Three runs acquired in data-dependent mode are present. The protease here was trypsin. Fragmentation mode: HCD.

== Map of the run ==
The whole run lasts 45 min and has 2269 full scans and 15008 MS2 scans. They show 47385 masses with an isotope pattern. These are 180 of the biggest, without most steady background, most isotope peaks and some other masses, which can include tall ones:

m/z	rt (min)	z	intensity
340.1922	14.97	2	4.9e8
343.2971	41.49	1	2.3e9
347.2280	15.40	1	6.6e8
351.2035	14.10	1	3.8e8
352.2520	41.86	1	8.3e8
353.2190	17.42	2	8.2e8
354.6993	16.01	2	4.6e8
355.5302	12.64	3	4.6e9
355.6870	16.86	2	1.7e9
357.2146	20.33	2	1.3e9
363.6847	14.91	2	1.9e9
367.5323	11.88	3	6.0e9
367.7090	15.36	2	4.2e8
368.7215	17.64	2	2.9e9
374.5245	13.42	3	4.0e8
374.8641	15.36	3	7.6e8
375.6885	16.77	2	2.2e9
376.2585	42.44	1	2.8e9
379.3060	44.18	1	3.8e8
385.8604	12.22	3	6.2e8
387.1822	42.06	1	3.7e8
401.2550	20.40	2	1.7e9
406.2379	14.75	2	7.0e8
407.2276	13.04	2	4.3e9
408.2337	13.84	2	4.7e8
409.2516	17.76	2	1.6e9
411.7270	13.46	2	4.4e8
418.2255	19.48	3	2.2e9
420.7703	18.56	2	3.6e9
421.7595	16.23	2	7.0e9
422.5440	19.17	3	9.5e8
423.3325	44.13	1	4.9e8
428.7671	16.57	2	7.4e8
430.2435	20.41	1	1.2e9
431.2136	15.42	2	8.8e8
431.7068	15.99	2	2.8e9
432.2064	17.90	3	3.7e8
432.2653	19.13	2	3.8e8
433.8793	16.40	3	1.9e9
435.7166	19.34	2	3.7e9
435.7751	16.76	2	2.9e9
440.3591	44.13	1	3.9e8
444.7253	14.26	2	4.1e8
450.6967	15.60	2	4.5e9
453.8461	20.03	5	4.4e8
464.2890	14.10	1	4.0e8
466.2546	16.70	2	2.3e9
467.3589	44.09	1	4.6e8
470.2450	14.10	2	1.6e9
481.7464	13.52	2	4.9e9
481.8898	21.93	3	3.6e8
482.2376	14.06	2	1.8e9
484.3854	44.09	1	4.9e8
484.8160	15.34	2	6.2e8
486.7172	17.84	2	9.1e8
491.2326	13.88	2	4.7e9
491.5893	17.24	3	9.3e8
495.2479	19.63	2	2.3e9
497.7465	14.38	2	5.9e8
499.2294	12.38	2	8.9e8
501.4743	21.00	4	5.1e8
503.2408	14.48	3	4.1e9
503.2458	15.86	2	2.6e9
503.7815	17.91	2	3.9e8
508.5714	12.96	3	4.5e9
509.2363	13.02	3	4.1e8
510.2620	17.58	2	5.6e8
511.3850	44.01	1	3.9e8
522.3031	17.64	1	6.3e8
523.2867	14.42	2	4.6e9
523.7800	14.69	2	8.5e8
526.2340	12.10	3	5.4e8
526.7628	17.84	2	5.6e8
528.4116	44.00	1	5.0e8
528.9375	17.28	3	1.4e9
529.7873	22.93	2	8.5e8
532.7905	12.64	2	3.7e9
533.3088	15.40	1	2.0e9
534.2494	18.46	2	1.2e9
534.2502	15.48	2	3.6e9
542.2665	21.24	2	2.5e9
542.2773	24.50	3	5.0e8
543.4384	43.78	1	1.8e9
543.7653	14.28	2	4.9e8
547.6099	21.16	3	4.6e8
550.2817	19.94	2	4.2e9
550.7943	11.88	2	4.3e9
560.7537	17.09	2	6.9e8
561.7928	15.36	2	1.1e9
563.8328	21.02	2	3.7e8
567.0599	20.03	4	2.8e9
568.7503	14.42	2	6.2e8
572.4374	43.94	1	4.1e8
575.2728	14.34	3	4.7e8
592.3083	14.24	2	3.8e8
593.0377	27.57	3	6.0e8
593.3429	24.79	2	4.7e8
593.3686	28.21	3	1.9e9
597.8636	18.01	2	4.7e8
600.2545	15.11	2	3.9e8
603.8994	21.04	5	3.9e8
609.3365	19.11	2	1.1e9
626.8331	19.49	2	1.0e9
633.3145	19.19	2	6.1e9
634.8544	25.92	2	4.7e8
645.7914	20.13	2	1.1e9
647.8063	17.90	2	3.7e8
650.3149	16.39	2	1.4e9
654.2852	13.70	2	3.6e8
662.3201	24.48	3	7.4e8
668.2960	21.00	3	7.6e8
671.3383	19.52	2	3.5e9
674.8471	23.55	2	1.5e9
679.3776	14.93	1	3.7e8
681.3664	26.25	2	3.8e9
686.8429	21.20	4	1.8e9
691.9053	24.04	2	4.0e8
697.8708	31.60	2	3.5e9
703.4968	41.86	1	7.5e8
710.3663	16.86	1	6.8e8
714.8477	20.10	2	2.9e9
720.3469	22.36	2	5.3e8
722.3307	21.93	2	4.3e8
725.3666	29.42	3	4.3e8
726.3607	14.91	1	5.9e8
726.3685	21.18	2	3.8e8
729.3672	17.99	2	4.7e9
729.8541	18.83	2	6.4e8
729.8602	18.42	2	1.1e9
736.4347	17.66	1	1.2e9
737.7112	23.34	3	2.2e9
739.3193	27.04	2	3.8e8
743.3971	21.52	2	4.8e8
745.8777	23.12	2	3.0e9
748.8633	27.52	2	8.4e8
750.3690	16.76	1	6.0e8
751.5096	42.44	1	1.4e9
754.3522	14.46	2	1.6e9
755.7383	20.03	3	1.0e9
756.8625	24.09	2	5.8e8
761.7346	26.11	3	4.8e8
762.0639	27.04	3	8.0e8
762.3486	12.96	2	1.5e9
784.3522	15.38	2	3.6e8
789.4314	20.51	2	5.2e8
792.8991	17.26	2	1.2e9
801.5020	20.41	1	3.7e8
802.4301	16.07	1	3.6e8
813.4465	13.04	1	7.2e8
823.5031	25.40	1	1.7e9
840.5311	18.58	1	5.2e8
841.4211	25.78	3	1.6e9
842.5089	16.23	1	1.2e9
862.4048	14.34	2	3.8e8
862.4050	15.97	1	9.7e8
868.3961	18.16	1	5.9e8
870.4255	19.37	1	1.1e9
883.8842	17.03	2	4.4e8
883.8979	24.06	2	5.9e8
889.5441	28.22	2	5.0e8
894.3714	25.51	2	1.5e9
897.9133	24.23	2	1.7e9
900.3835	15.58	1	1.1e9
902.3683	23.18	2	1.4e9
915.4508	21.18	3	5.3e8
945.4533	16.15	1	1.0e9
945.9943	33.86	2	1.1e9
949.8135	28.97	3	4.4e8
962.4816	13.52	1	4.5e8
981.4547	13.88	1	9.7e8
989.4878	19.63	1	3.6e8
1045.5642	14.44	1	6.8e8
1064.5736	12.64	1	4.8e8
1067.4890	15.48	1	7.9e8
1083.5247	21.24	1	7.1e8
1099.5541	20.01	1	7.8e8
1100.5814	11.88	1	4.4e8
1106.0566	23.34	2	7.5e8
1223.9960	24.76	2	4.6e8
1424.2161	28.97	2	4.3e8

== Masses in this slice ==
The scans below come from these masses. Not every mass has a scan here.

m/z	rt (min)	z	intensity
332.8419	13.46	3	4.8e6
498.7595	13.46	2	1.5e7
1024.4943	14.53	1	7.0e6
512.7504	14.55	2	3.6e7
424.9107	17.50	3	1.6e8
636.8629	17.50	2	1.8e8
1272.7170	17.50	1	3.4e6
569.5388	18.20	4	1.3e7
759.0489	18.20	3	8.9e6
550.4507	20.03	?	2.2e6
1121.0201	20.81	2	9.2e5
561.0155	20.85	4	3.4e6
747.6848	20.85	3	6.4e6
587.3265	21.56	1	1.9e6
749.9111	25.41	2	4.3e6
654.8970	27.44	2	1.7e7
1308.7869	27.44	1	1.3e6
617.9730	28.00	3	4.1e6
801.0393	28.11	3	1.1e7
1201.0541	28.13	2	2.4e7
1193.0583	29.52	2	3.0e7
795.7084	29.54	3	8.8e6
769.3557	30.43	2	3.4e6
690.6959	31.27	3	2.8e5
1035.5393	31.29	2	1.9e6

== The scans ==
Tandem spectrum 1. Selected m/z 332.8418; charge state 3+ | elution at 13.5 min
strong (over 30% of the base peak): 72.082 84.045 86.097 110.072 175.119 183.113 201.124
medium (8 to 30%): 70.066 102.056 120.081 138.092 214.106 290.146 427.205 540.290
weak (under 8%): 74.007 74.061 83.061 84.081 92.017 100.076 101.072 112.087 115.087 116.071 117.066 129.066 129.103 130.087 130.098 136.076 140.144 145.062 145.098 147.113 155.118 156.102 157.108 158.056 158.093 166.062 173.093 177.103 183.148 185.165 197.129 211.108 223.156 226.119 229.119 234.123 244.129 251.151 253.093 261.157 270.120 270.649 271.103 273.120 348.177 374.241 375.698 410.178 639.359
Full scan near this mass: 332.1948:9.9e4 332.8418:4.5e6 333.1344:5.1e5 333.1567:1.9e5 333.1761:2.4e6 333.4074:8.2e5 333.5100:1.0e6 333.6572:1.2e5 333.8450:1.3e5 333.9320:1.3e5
Call: EVEVLHDR - 0.99
What each peak is:
immonium V: 72.08
immonium L/I: 86.10
immonium E-H2O: 84.05
y1: 175.12
immonium H: 110.07
a2: 201.12
a1: 102.06
y3: 427.21
y2: 290.15
y4: 540.29
y3++: 214.11
b2: 229.12
internal LH: 251.15
b2-H2O: 211.11
y1-NH3: 158.09
internal HD: 253.09
immonium R-NH3: 112.09
y2-NH3: 273.12
y3-NH3: 410.18
internal LH-CO: 223.16
y4++: 270.65
y6-H2O++: 375.70
y5: 639.36
y1-H2O: 157.11

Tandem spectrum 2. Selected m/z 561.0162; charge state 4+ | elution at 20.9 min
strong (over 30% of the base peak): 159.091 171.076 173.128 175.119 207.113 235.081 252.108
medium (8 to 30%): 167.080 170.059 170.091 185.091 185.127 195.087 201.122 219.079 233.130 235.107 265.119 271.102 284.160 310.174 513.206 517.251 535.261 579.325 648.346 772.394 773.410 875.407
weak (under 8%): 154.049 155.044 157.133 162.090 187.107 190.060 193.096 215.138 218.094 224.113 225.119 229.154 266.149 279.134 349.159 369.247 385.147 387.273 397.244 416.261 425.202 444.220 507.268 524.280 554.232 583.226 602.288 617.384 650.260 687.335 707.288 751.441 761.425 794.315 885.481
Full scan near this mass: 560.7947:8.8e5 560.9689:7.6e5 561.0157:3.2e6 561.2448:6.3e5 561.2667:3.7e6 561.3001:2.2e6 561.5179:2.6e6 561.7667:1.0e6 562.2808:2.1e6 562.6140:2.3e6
Call: NHPSVIIWSLGNESGHGANHD - 0.99
What each peak is:
immonium W: 159.09
b2: 252.11
b2-NH3: 235.08
b6: 648.35
b5: 535.26
y5: 513.21
internal PSV: 284.16
y2: 271.10
b5-H2O: 517.25
b7: 761.43
y6: 650.26
y8: 794.32
a5: 507.27
a2: 224.11
internal PSV-H2O: 266.15
y7: 707.29
internal PSVI: 397.24
y3: 385.15
internal WSLG: 444.22
b3: 349.16

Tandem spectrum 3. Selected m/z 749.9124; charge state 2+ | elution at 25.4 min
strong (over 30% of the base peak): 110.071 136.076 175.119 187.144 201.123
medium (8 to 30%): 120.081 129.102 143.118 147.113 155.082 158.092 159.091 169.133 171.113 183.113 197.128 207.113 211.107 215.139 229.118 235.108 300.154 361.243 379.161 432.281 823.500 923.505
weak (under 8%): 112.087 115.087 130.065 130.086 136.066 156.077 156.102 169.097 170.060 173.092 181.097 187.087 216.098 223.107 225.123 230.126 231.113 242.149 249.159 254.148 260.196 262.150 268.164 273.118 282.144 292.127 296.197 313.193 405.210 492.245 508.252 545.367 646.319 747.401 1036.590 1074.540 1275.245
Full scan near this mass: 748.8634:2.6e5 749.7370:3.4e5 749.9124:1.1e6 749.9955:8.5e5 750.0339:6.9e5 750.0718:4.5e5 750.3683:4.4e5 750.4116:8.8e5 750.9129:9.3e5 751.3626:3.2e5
Call: EVAYLSYQLATIK - 0.99
What each peak is:
immonium Y: 136.08
a2: 201.12
internal TI-CO: 187.14
b2: 229.12
internal AY-CO: 207.11
b3: 300.15
internal TI-H2O: 197.13
y1: 147.11
y4: 432.28
y3: 361.24
b2-H2O: 211.11
internal AY: 235.11
internal VA-CO: 143.12
y8: 923.51
internal TI: 215.14
y1-H2O: 129.10
internal SYQ: 379.16
internal AT-H2O: 155.08
internal VA: 171.11
b3-H2O: 282.14
internal LSYQ: 492.25
y1-NH3: 130.09
y5: 545.37
internal QL: 242.15
y2: 260.20
internal AT: 173.09
internal YQ: 292.13
internal YQL: 405.21
y9: 1036.59

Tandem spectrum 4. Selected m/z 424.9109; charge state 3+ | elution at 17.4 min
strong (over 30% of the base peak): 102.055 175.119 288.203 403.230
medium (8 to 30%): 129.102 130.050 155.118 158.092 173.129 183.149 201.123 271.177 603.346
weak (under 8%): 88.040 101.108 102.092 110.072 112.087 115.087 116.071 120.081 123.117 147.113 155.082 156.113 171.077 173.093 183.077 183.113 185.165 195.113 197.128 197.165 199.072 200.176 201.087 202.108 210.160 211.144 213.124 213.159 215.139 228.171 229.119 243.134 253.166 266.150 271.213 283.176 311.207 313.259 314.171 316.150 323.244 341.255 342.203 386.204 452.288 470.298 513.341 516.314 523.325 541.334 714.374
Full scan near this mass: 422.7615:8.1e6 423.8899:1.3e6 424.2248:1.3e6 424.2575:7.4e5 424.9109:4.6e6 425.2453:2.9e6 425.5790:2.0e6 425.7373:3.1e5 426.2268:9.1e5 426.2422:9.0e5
Call: KVIEAESLDLR - 0.99
What each peak is:
y2: 288.20
immonium E: 102.06
y1: 175.12
y3: 403.23
internal SL-CO: 173.13
internal SL: 201.12
y5: 603.35
y1-NH3: 158.09
y2-NH3: 271.18
internal IE: 243.13
b3: 341.26
b5: 541.33
y4: 516.31
internal LD: 229.12
a2: 200.18
internal EA: 201.09
internal VI-CO: 185.17
a1: 101.11
internal IEA: 314.17
b4: 470.30
b2-H2O: 210.16
internal IE-CO: 215.14
b2: 228.17
b3-H2O: 323.24
immonium R-NH3: 112.09
internal SLD: 316.15
internal VI: 213.16
internal EA-CO: 173.09
a5: 513.34
y6-H2O: 714.37
internal EA-H2O: 183.08
y3-NH3: 386.20
b2-NH3: 211.14
b4-H2O: 452.29
b5-H2O: 523.33
immonium D: 88.04
internal VIE: 342.20
internal SL-H2O: 183.11
a3: 313.26

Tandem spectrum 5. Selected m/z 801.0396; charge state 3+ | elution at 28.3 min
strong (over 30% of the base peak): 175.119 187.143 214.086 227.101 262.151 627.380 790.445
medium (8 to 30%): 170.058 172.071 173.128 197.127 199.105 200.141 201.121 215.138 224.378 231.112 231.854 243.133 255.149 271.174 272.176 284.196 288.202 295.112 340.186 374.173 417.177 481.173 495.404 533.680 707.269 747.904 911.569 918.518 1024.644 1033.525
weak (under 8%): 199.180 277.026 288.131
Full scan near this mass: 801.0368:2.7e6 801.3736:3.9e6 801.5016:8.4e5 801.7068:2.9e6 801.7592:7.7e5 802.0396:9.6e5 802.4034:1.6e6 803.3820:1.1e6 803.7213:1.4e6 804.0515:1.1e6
Call: FM(ox)GEPEFTIDNADQYPEILR - 0.90
What each peak is:
y5: 627.38
y1: 175.12
y6: 790.45
b2-CH4SO: 231.11
internal PEF: 374.17
b4: 481.17
b6: 707.27
y8: 1033.53
internal PEI: 340.19
y2: 288.20
b2: 295.11
b4-CH4SO: 417.18
y2-NH3: 271.17
b3-CH4SO: 288.13

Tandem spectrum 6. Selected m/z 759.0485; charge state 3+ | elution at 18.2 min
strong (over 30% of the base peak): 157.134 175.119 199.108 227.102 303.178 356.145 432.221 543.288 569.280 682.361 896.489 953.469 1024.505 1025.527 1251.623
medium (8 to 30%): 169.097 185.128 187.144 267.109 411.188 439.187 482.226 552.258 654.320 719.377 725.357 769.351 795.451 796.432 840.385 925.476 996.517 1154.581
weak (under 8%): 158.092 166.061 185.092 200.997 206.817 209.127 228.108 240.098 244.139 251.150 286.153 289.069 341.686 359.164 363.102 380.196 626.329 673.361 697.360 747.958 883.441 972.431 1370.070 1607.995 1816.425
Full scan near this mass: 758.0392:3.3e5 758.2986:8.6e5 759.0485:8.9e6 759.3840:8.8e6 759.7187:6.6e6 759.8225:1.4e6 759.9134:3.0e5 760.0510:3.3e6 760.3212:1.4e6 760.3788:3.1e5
Call: ALDSRPPSEAPEETLLHEQR - 0.99
What each peak is:
y4: 569.28
a2: 157.13
y5: 682.36
y2: 303.18
b9: 953.47
b10: 1024.51
y8: 1025.53
y1: 175.12
internal PE: 227.10
b5: 543.29
y7: 896.49
y10: 1251.62
internal PE-CO: 199.11
internal PEE: 356.15
y3: 432.22
y6: 795.45
y4-NH3: 552.26
b2: 185.13
y9: 1154.58
a10: 996.52
internal PPSE: 411.19
a9: 925.48
internal PPSEA: 482.23
internal HE: 267.11
internal AP: 169.10
b7-H2O: 719.38
y10++: 626.33
y1-NH3: 158.09
y5++: 341.69
internal DSR: 359.16
internal PS: 185.09
internal LHE: 380.20
internal LH: 251.15
y2-NH3: 286.15
internal SR: 244.14

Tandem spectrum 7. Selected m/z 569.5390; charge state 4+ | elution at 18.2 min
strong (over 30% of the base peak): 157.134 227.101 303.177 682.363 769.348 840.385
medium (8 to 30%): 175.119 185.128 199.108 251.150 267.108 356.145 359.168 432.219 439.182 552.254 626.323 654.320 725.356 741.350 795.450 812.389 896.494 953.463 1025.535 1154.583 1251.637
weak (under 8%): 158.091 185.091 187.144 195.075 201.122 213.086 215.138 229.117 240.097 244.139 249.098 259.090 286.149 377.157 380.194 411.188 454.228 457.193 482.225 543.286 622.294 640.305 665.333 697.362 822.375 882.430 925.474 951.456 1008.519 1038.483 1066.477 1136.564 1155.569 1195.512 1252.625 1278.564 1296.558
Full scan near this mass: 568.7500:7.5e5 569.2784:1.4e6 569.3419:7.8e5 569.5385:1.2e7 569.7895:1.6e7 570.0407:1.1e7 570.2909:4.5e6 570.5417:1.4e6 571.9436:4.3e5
The same neutral mass as scan 6, at another charge and at about the same time. Shared peaks include scan 6's y3, y5, y6, y7, y8, y9, y10 and y10++.
Call: ALDSRPPSEAPEETLLHEQR - 0.99
What each peak is:
a2: 157.13
y5: 682.36
y2: 303.18
internal PE: 227.10
y3: 432.22
internal PE-CO: 199.11
y7: 896.49
y1: 175.12
internal DSR: 359.17
internal PEE: 356.15
y6: 795.45
b2: 185.13
y8: 1025.54
y4-NH3: 552.25
y10: 1251.64
internal HE: 267.11
y9: 1154.58
b9: 953.46
internal LH: 251.15
y10++: 626.32
internal TL-CO: 187.14
internal PPSE: 411.19
y2-NH3: 286.15
internal LD: 229.12
internal SR: 244.14
internal PEET: 457.19
y1-NH3: 158.09
internal PS: 185.09
y9-H2O: 1136.56
internal PPSEA: 482.23
a9: 925.47
internal LHE: 380.19
internal TL: 215.14
b5: 543.29
internal EE: 259.09
internal LD-CO: 201.12
y8-NH3: 1008.52
y5-NH3: 665.33
internal HE-H2O: 249.10

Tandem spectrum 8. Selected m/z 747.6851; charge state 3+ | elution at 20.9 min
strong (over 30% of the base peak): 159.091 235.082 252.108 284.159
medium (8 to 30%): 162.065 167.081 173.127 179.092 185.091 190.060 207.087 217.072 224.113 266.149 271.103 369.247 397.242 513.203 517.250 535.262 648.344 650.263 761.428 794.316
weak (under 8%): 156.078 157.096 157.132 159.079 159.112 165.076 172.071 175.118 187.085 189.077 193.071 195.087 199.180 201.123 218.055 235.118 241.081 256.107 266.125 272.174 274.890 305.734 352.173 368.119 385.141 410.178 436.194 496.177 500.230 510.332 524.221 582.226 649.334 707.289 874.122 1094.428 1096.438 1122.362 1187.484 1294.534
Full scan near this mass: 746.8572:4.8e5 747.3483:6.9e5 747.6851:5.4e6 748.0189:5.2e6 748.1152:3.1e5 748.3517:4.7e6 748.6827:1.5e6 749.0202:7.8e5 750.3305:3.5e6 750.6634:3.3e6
Same neutral mass as scan 2, at another charge and at about the same time. The peaks in common include that scan's b6, b7, y2, y3, y5, y6, y7 and y8.
Call: NHPSVIIWSLGNESGHGANHD - 0.99
What each peak is:
b2-NH3: 235.08
b2: 252.11
immonium W: 159.09
internal PSV: 284.16
internal PSVI: 397.24
b6: 648.34
internal PSV-H2O: 266.15
internal PS-H2O: 167.08
y5: 513.20
b7: 761.43
internal PS: 185.09
b5: 535.26
y2: 271.10
a2: 224.11
b5-H2O: 517.25
y8: 794.32
y6: 650.26
internal SL-CO: 173.13
y7: 707.29
internal SL: 201.12
y11: 1094.43
y5-NH3: 496.18
internal PS-CO: 157.10
internal HP: 235.12
y13: 1294.53
b4: 436.19
internal GH: 195.09
y3-NH3: 368.12
y3: 385.14
internal HGA: 266.13
internal GN: 172.07

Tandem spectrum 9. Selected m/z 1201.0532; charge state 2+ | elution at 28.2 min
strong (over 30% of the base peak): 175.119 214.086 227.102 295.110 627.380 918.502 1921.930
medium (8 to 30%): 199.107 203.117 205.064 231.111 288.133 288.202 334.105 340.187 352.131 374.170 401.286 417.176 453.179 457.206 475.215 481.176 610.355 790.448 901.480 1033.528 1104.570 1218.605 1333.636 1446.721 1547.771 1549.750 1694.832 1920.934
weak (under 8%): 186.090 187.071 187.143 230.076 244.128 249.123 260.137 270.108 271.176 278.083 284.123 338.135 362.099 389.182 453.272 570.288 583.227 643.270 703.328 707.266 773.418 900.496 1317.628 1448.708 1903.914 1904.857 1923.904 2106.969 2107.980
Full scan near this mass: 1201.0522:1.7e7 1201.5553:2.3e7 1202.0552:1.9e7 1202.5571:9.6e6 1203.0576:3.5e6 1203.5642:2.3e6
The same neutral mass as scan 5, in a different charge state and at about the same time. Shared peaks include scan 5's b2, b4, b6, y1, y2, y5, y6 and y8.
Call: FM(ox)GEPEFTIDNADQYPEILR - 0.99
What each peak is:
internal EP: 227.10
y7: 918.50
y5: 627.38
y16 iso1: 1921.93
b2: 295.11
y1: 175.12
b3: 352.13
y11: 1333.64
y10: 1218.61
y16: 1920.93
internal PEF: 374.17
internal EP-CO: 199.11
y13: 1547.77
y6: 790.45
b2-CH4SO: 231.11
y12: 1446.72
internal M(ox)GE: 334.11
y3: 401.29
internal M(ox)G: 205.06
b3-CH4SO: 288.13
b4-CH4SO: 417.18
y7-NH3: 901.48
y5-NH3: 610.36
y2: 288.20
y9: 1104.57
y8: 1033.53
a4: 453.18
y14: 1694.83
b4: 481.18
internal PEFT: 475.22
internal PEI: 340.19
internal QYP: 389.18
internal FT: 249.12
internal GE: 187.07
internal PEIL: 453.27
y2-NH3: 271.18
b6-CH4SO: 643.27
y16-NH3: 1903.91
y7-H2O: 900.50
internal PEFTID: 703.33
internal GEP: 284.12
internal DN: 230.08
y6-NH3: 773.42
b6: 707.27

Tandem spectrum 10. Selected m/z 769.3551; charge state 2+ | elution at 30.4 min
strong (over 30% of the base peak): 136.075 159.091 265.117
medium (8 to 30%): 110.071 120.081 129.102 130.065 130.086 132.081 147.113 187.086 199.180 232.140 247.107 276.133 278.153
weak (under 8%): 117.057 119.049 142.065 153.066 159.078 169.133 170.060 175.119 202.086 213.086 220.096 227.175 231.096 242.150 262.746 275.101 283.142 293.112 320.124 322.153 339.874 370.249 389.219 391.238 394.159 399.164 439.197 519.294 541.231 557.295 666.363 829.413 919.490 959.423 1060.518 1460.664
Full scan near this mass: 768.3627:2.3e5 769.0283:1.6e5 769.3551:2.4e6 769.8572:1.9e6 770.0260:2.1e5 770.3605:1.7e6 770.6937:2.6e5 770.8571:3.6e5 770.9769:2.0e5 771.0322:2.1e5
Call: EYWTEYFQIMK - 0.99
What each peak is:
immonium W: 159.09
immonium Y: 136.08
a2: 265.12
immonium F: 120.08
y1: 147.11
internal FQ: 276.13
y1-NH3: 130.09
y2: 278.15
y1-H2O: 129.10
internal TE: 231.10
b2: 293.11
internal YFQ: 439.20
internal TEY: 394.16
internal TE-H2O: 213.09
internal FQI: 389.22
y3: 391.24
internal TEYF: 541.23
internal QI: 242.15
y5: 666.36
b2-H2O: 275.10
y4: 519.29

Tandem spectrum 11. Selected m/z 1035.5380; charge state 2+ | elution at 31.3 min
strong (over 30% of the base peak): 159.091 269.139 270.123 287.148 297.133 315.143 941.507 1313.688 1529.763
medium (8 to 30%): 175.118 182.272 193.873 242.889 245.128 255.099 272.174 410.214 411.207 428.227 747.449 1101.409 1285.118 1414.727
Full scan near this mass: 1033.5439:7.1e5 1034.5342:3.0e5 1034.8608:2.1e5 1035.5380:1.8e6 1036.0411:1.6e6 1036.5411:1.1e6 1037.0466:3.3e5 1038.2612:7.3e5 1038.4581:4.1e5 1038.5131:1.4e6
Call: QWIIDTPFQPELENAIR - 0.90
What each peak is:
b2-H2O: 297.13
y8: 941.51
b2: 315.14
a2: 287.15
y11: 1313.69
y13: 1529.76
immonium W: 159.09
b3: 428.23
y12: 1414.73
internal PF: 245.13
b3-H2O: 410.21
b3-NH3: 411.21
y1: 175.12

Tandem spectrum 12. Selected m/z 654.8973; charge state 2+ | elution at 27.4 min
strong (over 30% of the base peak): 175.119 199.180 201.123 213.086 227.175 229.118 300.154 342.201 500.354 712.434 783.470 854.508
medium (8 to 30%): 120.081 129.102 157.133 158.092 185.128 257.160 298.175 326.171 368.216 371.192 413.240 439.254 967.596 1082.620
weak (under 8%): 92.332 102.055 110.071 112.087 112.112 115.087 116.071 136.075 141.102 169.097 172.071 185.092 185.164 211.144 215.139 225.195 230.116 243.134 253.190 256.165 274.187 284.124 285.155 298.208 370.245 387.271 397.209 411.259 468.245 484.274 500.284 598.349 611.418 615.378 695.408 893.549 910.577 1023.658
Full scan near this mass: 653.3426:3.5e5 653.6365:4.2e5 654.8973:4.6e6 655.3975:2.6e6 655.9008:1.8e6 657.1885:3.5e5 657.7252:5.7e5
Call: LLDLAAPDIIVR - 0.99
What each peak is:
a2: 199.18
b3: 342.20
y1: 175.12
y4: 500.35
b2: 227.18
y6: 712.43
y8: 854.51
y7: 783.47
internal LD-CO: 201.12
internal LD: 229.12
internal PD: 213.09
internal DLA: 300.15
internal PDI: 326.17
y10: 1082.62
internal LA: 185.13
internal LA-CO: 157.13
y9: 967.60
internal DLAA: 371.19
y2-NH3: 257.16
internal LDLA: 413.24
internal PDII: 439.25
y1-NH3: 158.09
internal APD: 284.12
y2: 274.19
internal LAA: 256.17
y3: 387.27
internal APDI: 397.21
y11++: 598.35
y5: 615.38
y3-NH3: 370.25
internal PD-CO: 185.09
internal AP: 169.10
immonium R-NH3: 112.09
internal AP-CO: 141.10
y6-NH3: 695.41

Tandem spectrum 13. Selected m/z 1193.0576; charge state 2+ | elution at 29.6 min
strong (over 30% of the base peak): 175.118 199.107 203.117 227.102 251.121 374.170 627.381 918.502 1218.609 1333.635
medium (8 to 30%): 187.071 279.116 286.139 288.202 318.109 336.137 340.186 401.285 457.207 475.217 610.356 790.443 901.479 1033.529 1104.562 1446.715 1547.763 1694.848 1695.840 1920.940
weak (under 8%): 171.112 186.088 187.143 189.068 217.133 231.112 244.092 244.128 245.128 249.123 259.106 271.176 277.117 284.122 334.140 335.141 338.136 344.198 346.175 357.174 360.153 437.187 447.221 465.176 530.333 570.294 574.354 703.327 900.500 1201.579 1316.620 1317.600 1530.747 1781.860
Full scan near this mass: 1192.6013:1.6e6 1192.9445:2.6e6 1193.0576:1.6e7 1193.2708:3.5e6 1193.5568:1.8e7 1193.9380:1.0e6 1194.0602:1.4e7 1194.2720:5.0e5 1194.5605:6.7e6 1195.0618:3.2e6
Compared with scan 9, this peptide measures about 15.99 Da lighter. Shared peaks include that scan's y8, y9, y10, y11, y12, y13, y14 and y16. Moved by the same mass: scan 9's b2 to 279.12, b3 to 336.14, b4 to 465.18.
Call: FMGEPEFTIDNADQYPEILR - 0.99
What each peak is:
internal EP: 227.10
y5: 627.38
a2: 251.12
y7: 918.50
y11: 1333.64
internal EP-CO: 199.11
internal PEF: 374.17
y10: 1218.61
y1: 175.12
b3: 336.14
b2: 279.12
y13: 1547.76
y12: 1446.72
y6: 790.44
y16: 1920.94
internal PEFT: 475.22
y3: 401.29
internal PEI: 340.19
y8: 1033.53
y2: 288.20
y9: 1104.56
y14 iso1: 1695.84
y7-NH3: 901.48
y5-NH3: 610.36
y14: 1694.85
internal GE: 187.07
internal MGE: 318.11
internal GEP: 284.12
internal FT: 249.12
internal FT-H2O: 231.11
b4: 465.18
internal NA: 186.09
internal MG: 189.07
a4: 437.19
internal EF-H2O: 259.11
internal EF: 277.12
y2-NH3: 271.18
y11-NH3: 1316.62
internal PEFTID: 703.33
y13-NH3: 1530.75
y10-NH3: 1201.58
y4: 530.33
internal DQ: 244.09

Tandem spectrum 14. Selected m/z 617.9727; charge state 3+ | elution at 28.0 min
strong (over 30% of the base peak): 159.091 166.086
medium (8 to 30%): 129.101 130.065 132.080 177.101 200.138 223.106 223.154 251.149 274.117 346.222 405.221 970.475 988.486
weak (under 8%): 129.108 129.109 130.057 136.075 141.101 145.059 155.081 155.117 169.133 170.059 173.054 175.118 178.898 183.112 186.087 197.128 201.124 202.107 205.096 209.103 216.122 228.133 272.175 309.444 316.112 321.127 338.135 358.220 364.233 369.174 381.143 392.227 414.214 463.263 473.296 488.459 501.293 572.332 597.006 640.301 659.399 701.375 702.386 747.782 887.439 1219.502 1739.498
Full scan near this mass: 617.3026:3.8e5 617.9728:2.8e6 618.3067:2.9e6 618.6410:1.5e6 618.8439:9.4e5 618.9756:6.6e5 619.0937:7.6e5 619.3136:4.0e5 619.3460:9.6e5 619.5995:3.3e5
Call: HLLHAEEGTWLNIDGF - 0.99
What each peak is:
immonium W: 159.09
y1: 166.09
b2: 251.15
b9-H2O: 970.48
y2: 223.11
internal LN-CO: 200.14
a2: 223.15
b9: 988.49
b3-H2O: 346.22
b4: 501.29
b3: 364.23
internal HA: 209.10
internal LN: 228.13
b5: 572.33
internal DG-CO: 145.06
b8: 887.44
a4: 473.30
b6: 701.38
internal EEG: 316.11
internal WLN: 414.21
internal DG: 173.05
y3: 338.14
y2-H2O: 205.10

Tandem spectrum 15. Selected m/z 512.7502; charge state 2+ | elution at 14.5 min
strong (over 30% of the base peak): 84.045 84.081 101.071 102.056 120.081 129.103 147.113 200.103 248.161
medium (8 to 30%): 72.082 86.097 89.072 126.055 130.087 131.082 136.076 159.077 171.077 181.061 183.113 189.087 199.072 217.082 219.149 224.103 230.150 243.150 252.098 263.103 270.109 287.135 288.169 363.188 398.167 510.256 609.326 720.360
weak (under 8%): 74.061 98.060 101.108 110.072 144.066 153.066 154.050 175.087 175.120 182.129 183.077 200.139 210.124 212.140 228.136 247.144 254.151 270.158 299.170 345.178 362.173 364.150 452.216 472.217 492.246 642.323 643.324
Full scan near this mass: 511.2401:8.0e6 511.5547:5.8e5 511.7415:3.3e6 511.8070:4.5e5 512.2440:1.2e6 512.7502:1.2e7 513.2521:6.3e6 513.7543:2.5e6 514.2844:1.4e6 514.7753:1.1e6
Call: ESAQVFDTK - 0.99
What each peak is:
y2: 248.16
immonium E-H2O: 84.05
y1-H2O: 129.10
immonium Q: 101.07
immonium K-NH3: 84.08
y1: 147.11
a1: 102.06
immonium F: 120.08
internal AQ: 200.10
y4: 510.26
internal SAQ: 287.14
b2-H2O: 199.07
y3: 363.19
a2: 189.09
internal SA-CO: 131.08
y1-NH3: 130.09
immonium V: 72.08
y2-H2O: 230.15
internal FD: 263.10
y5: 609.33
b3-H2O: 270.11
b2: 217.08
y6-NH3: 720.36
internal SA: 159.08
b4-H2O: 398.17
internal VF-CO: 219.15
internal QV-CO: 200.14
immonium K: 101.11
immonium T: 74.06
y3-H2O: 345.18
internal VFD: 362.17
internal VF: 247.14
internal AQV: 299.17
internal FDT: 364.15
internal QV: 228.14
y4-H2O: 492.25

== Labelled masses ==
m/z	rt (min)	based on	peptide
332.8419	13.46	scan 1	EVEVLHDR
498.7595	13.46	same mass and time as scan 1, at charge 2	EVEVLHDR
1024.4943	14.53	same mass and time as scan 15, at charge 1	ESAQVFDTK
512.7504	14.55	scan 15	ESAQVFDTK
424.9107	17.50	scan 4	KVIEAESLDLR
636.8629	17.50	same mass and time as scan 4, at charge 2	KVIEAESLDLR
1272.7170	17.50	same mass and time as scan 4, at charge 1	KVIEAESLDLR
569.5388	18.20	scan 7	ALDSRPPSEAPEETLLHEQR
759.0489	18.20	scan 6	ALDSRPPSEAPEETLLHEQR
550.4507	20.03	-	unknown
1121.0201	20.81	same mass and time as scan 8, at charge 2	NHPSVIIWSLGNESGHGANHD
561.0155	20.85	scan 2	NHPSVIIWSLGNESGHGANHD
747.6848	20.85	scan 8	NHPSVIIWSLGNESGHGANHD
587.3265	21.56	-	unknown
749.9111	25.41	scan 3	EVAYLSYQLATIK
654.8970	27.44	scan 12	LLDLAAPDIIVR
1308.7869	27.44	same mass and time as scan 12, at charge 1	LLDLAAPDIIVR
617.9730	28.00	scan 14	HLLHAEEGTWLNIDGF
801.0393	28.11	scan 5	FM(ox)GEPEFTIDNADQYPEILR
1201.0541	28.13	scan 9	FM(ox)GEPEFTIDNADQYPEILR
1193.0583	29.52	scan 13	FMGEPEFTIDNADQYPEILR
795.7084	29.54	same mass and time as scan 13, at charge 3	FMGEPEFTIDNADQYPEILR
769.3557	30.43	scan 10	EYWTEYFQIMK
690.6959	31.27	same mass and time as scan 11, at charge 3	QWIIDTPFQPELENAIR
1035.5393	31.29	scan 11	QWIIDTPFQPELENAIR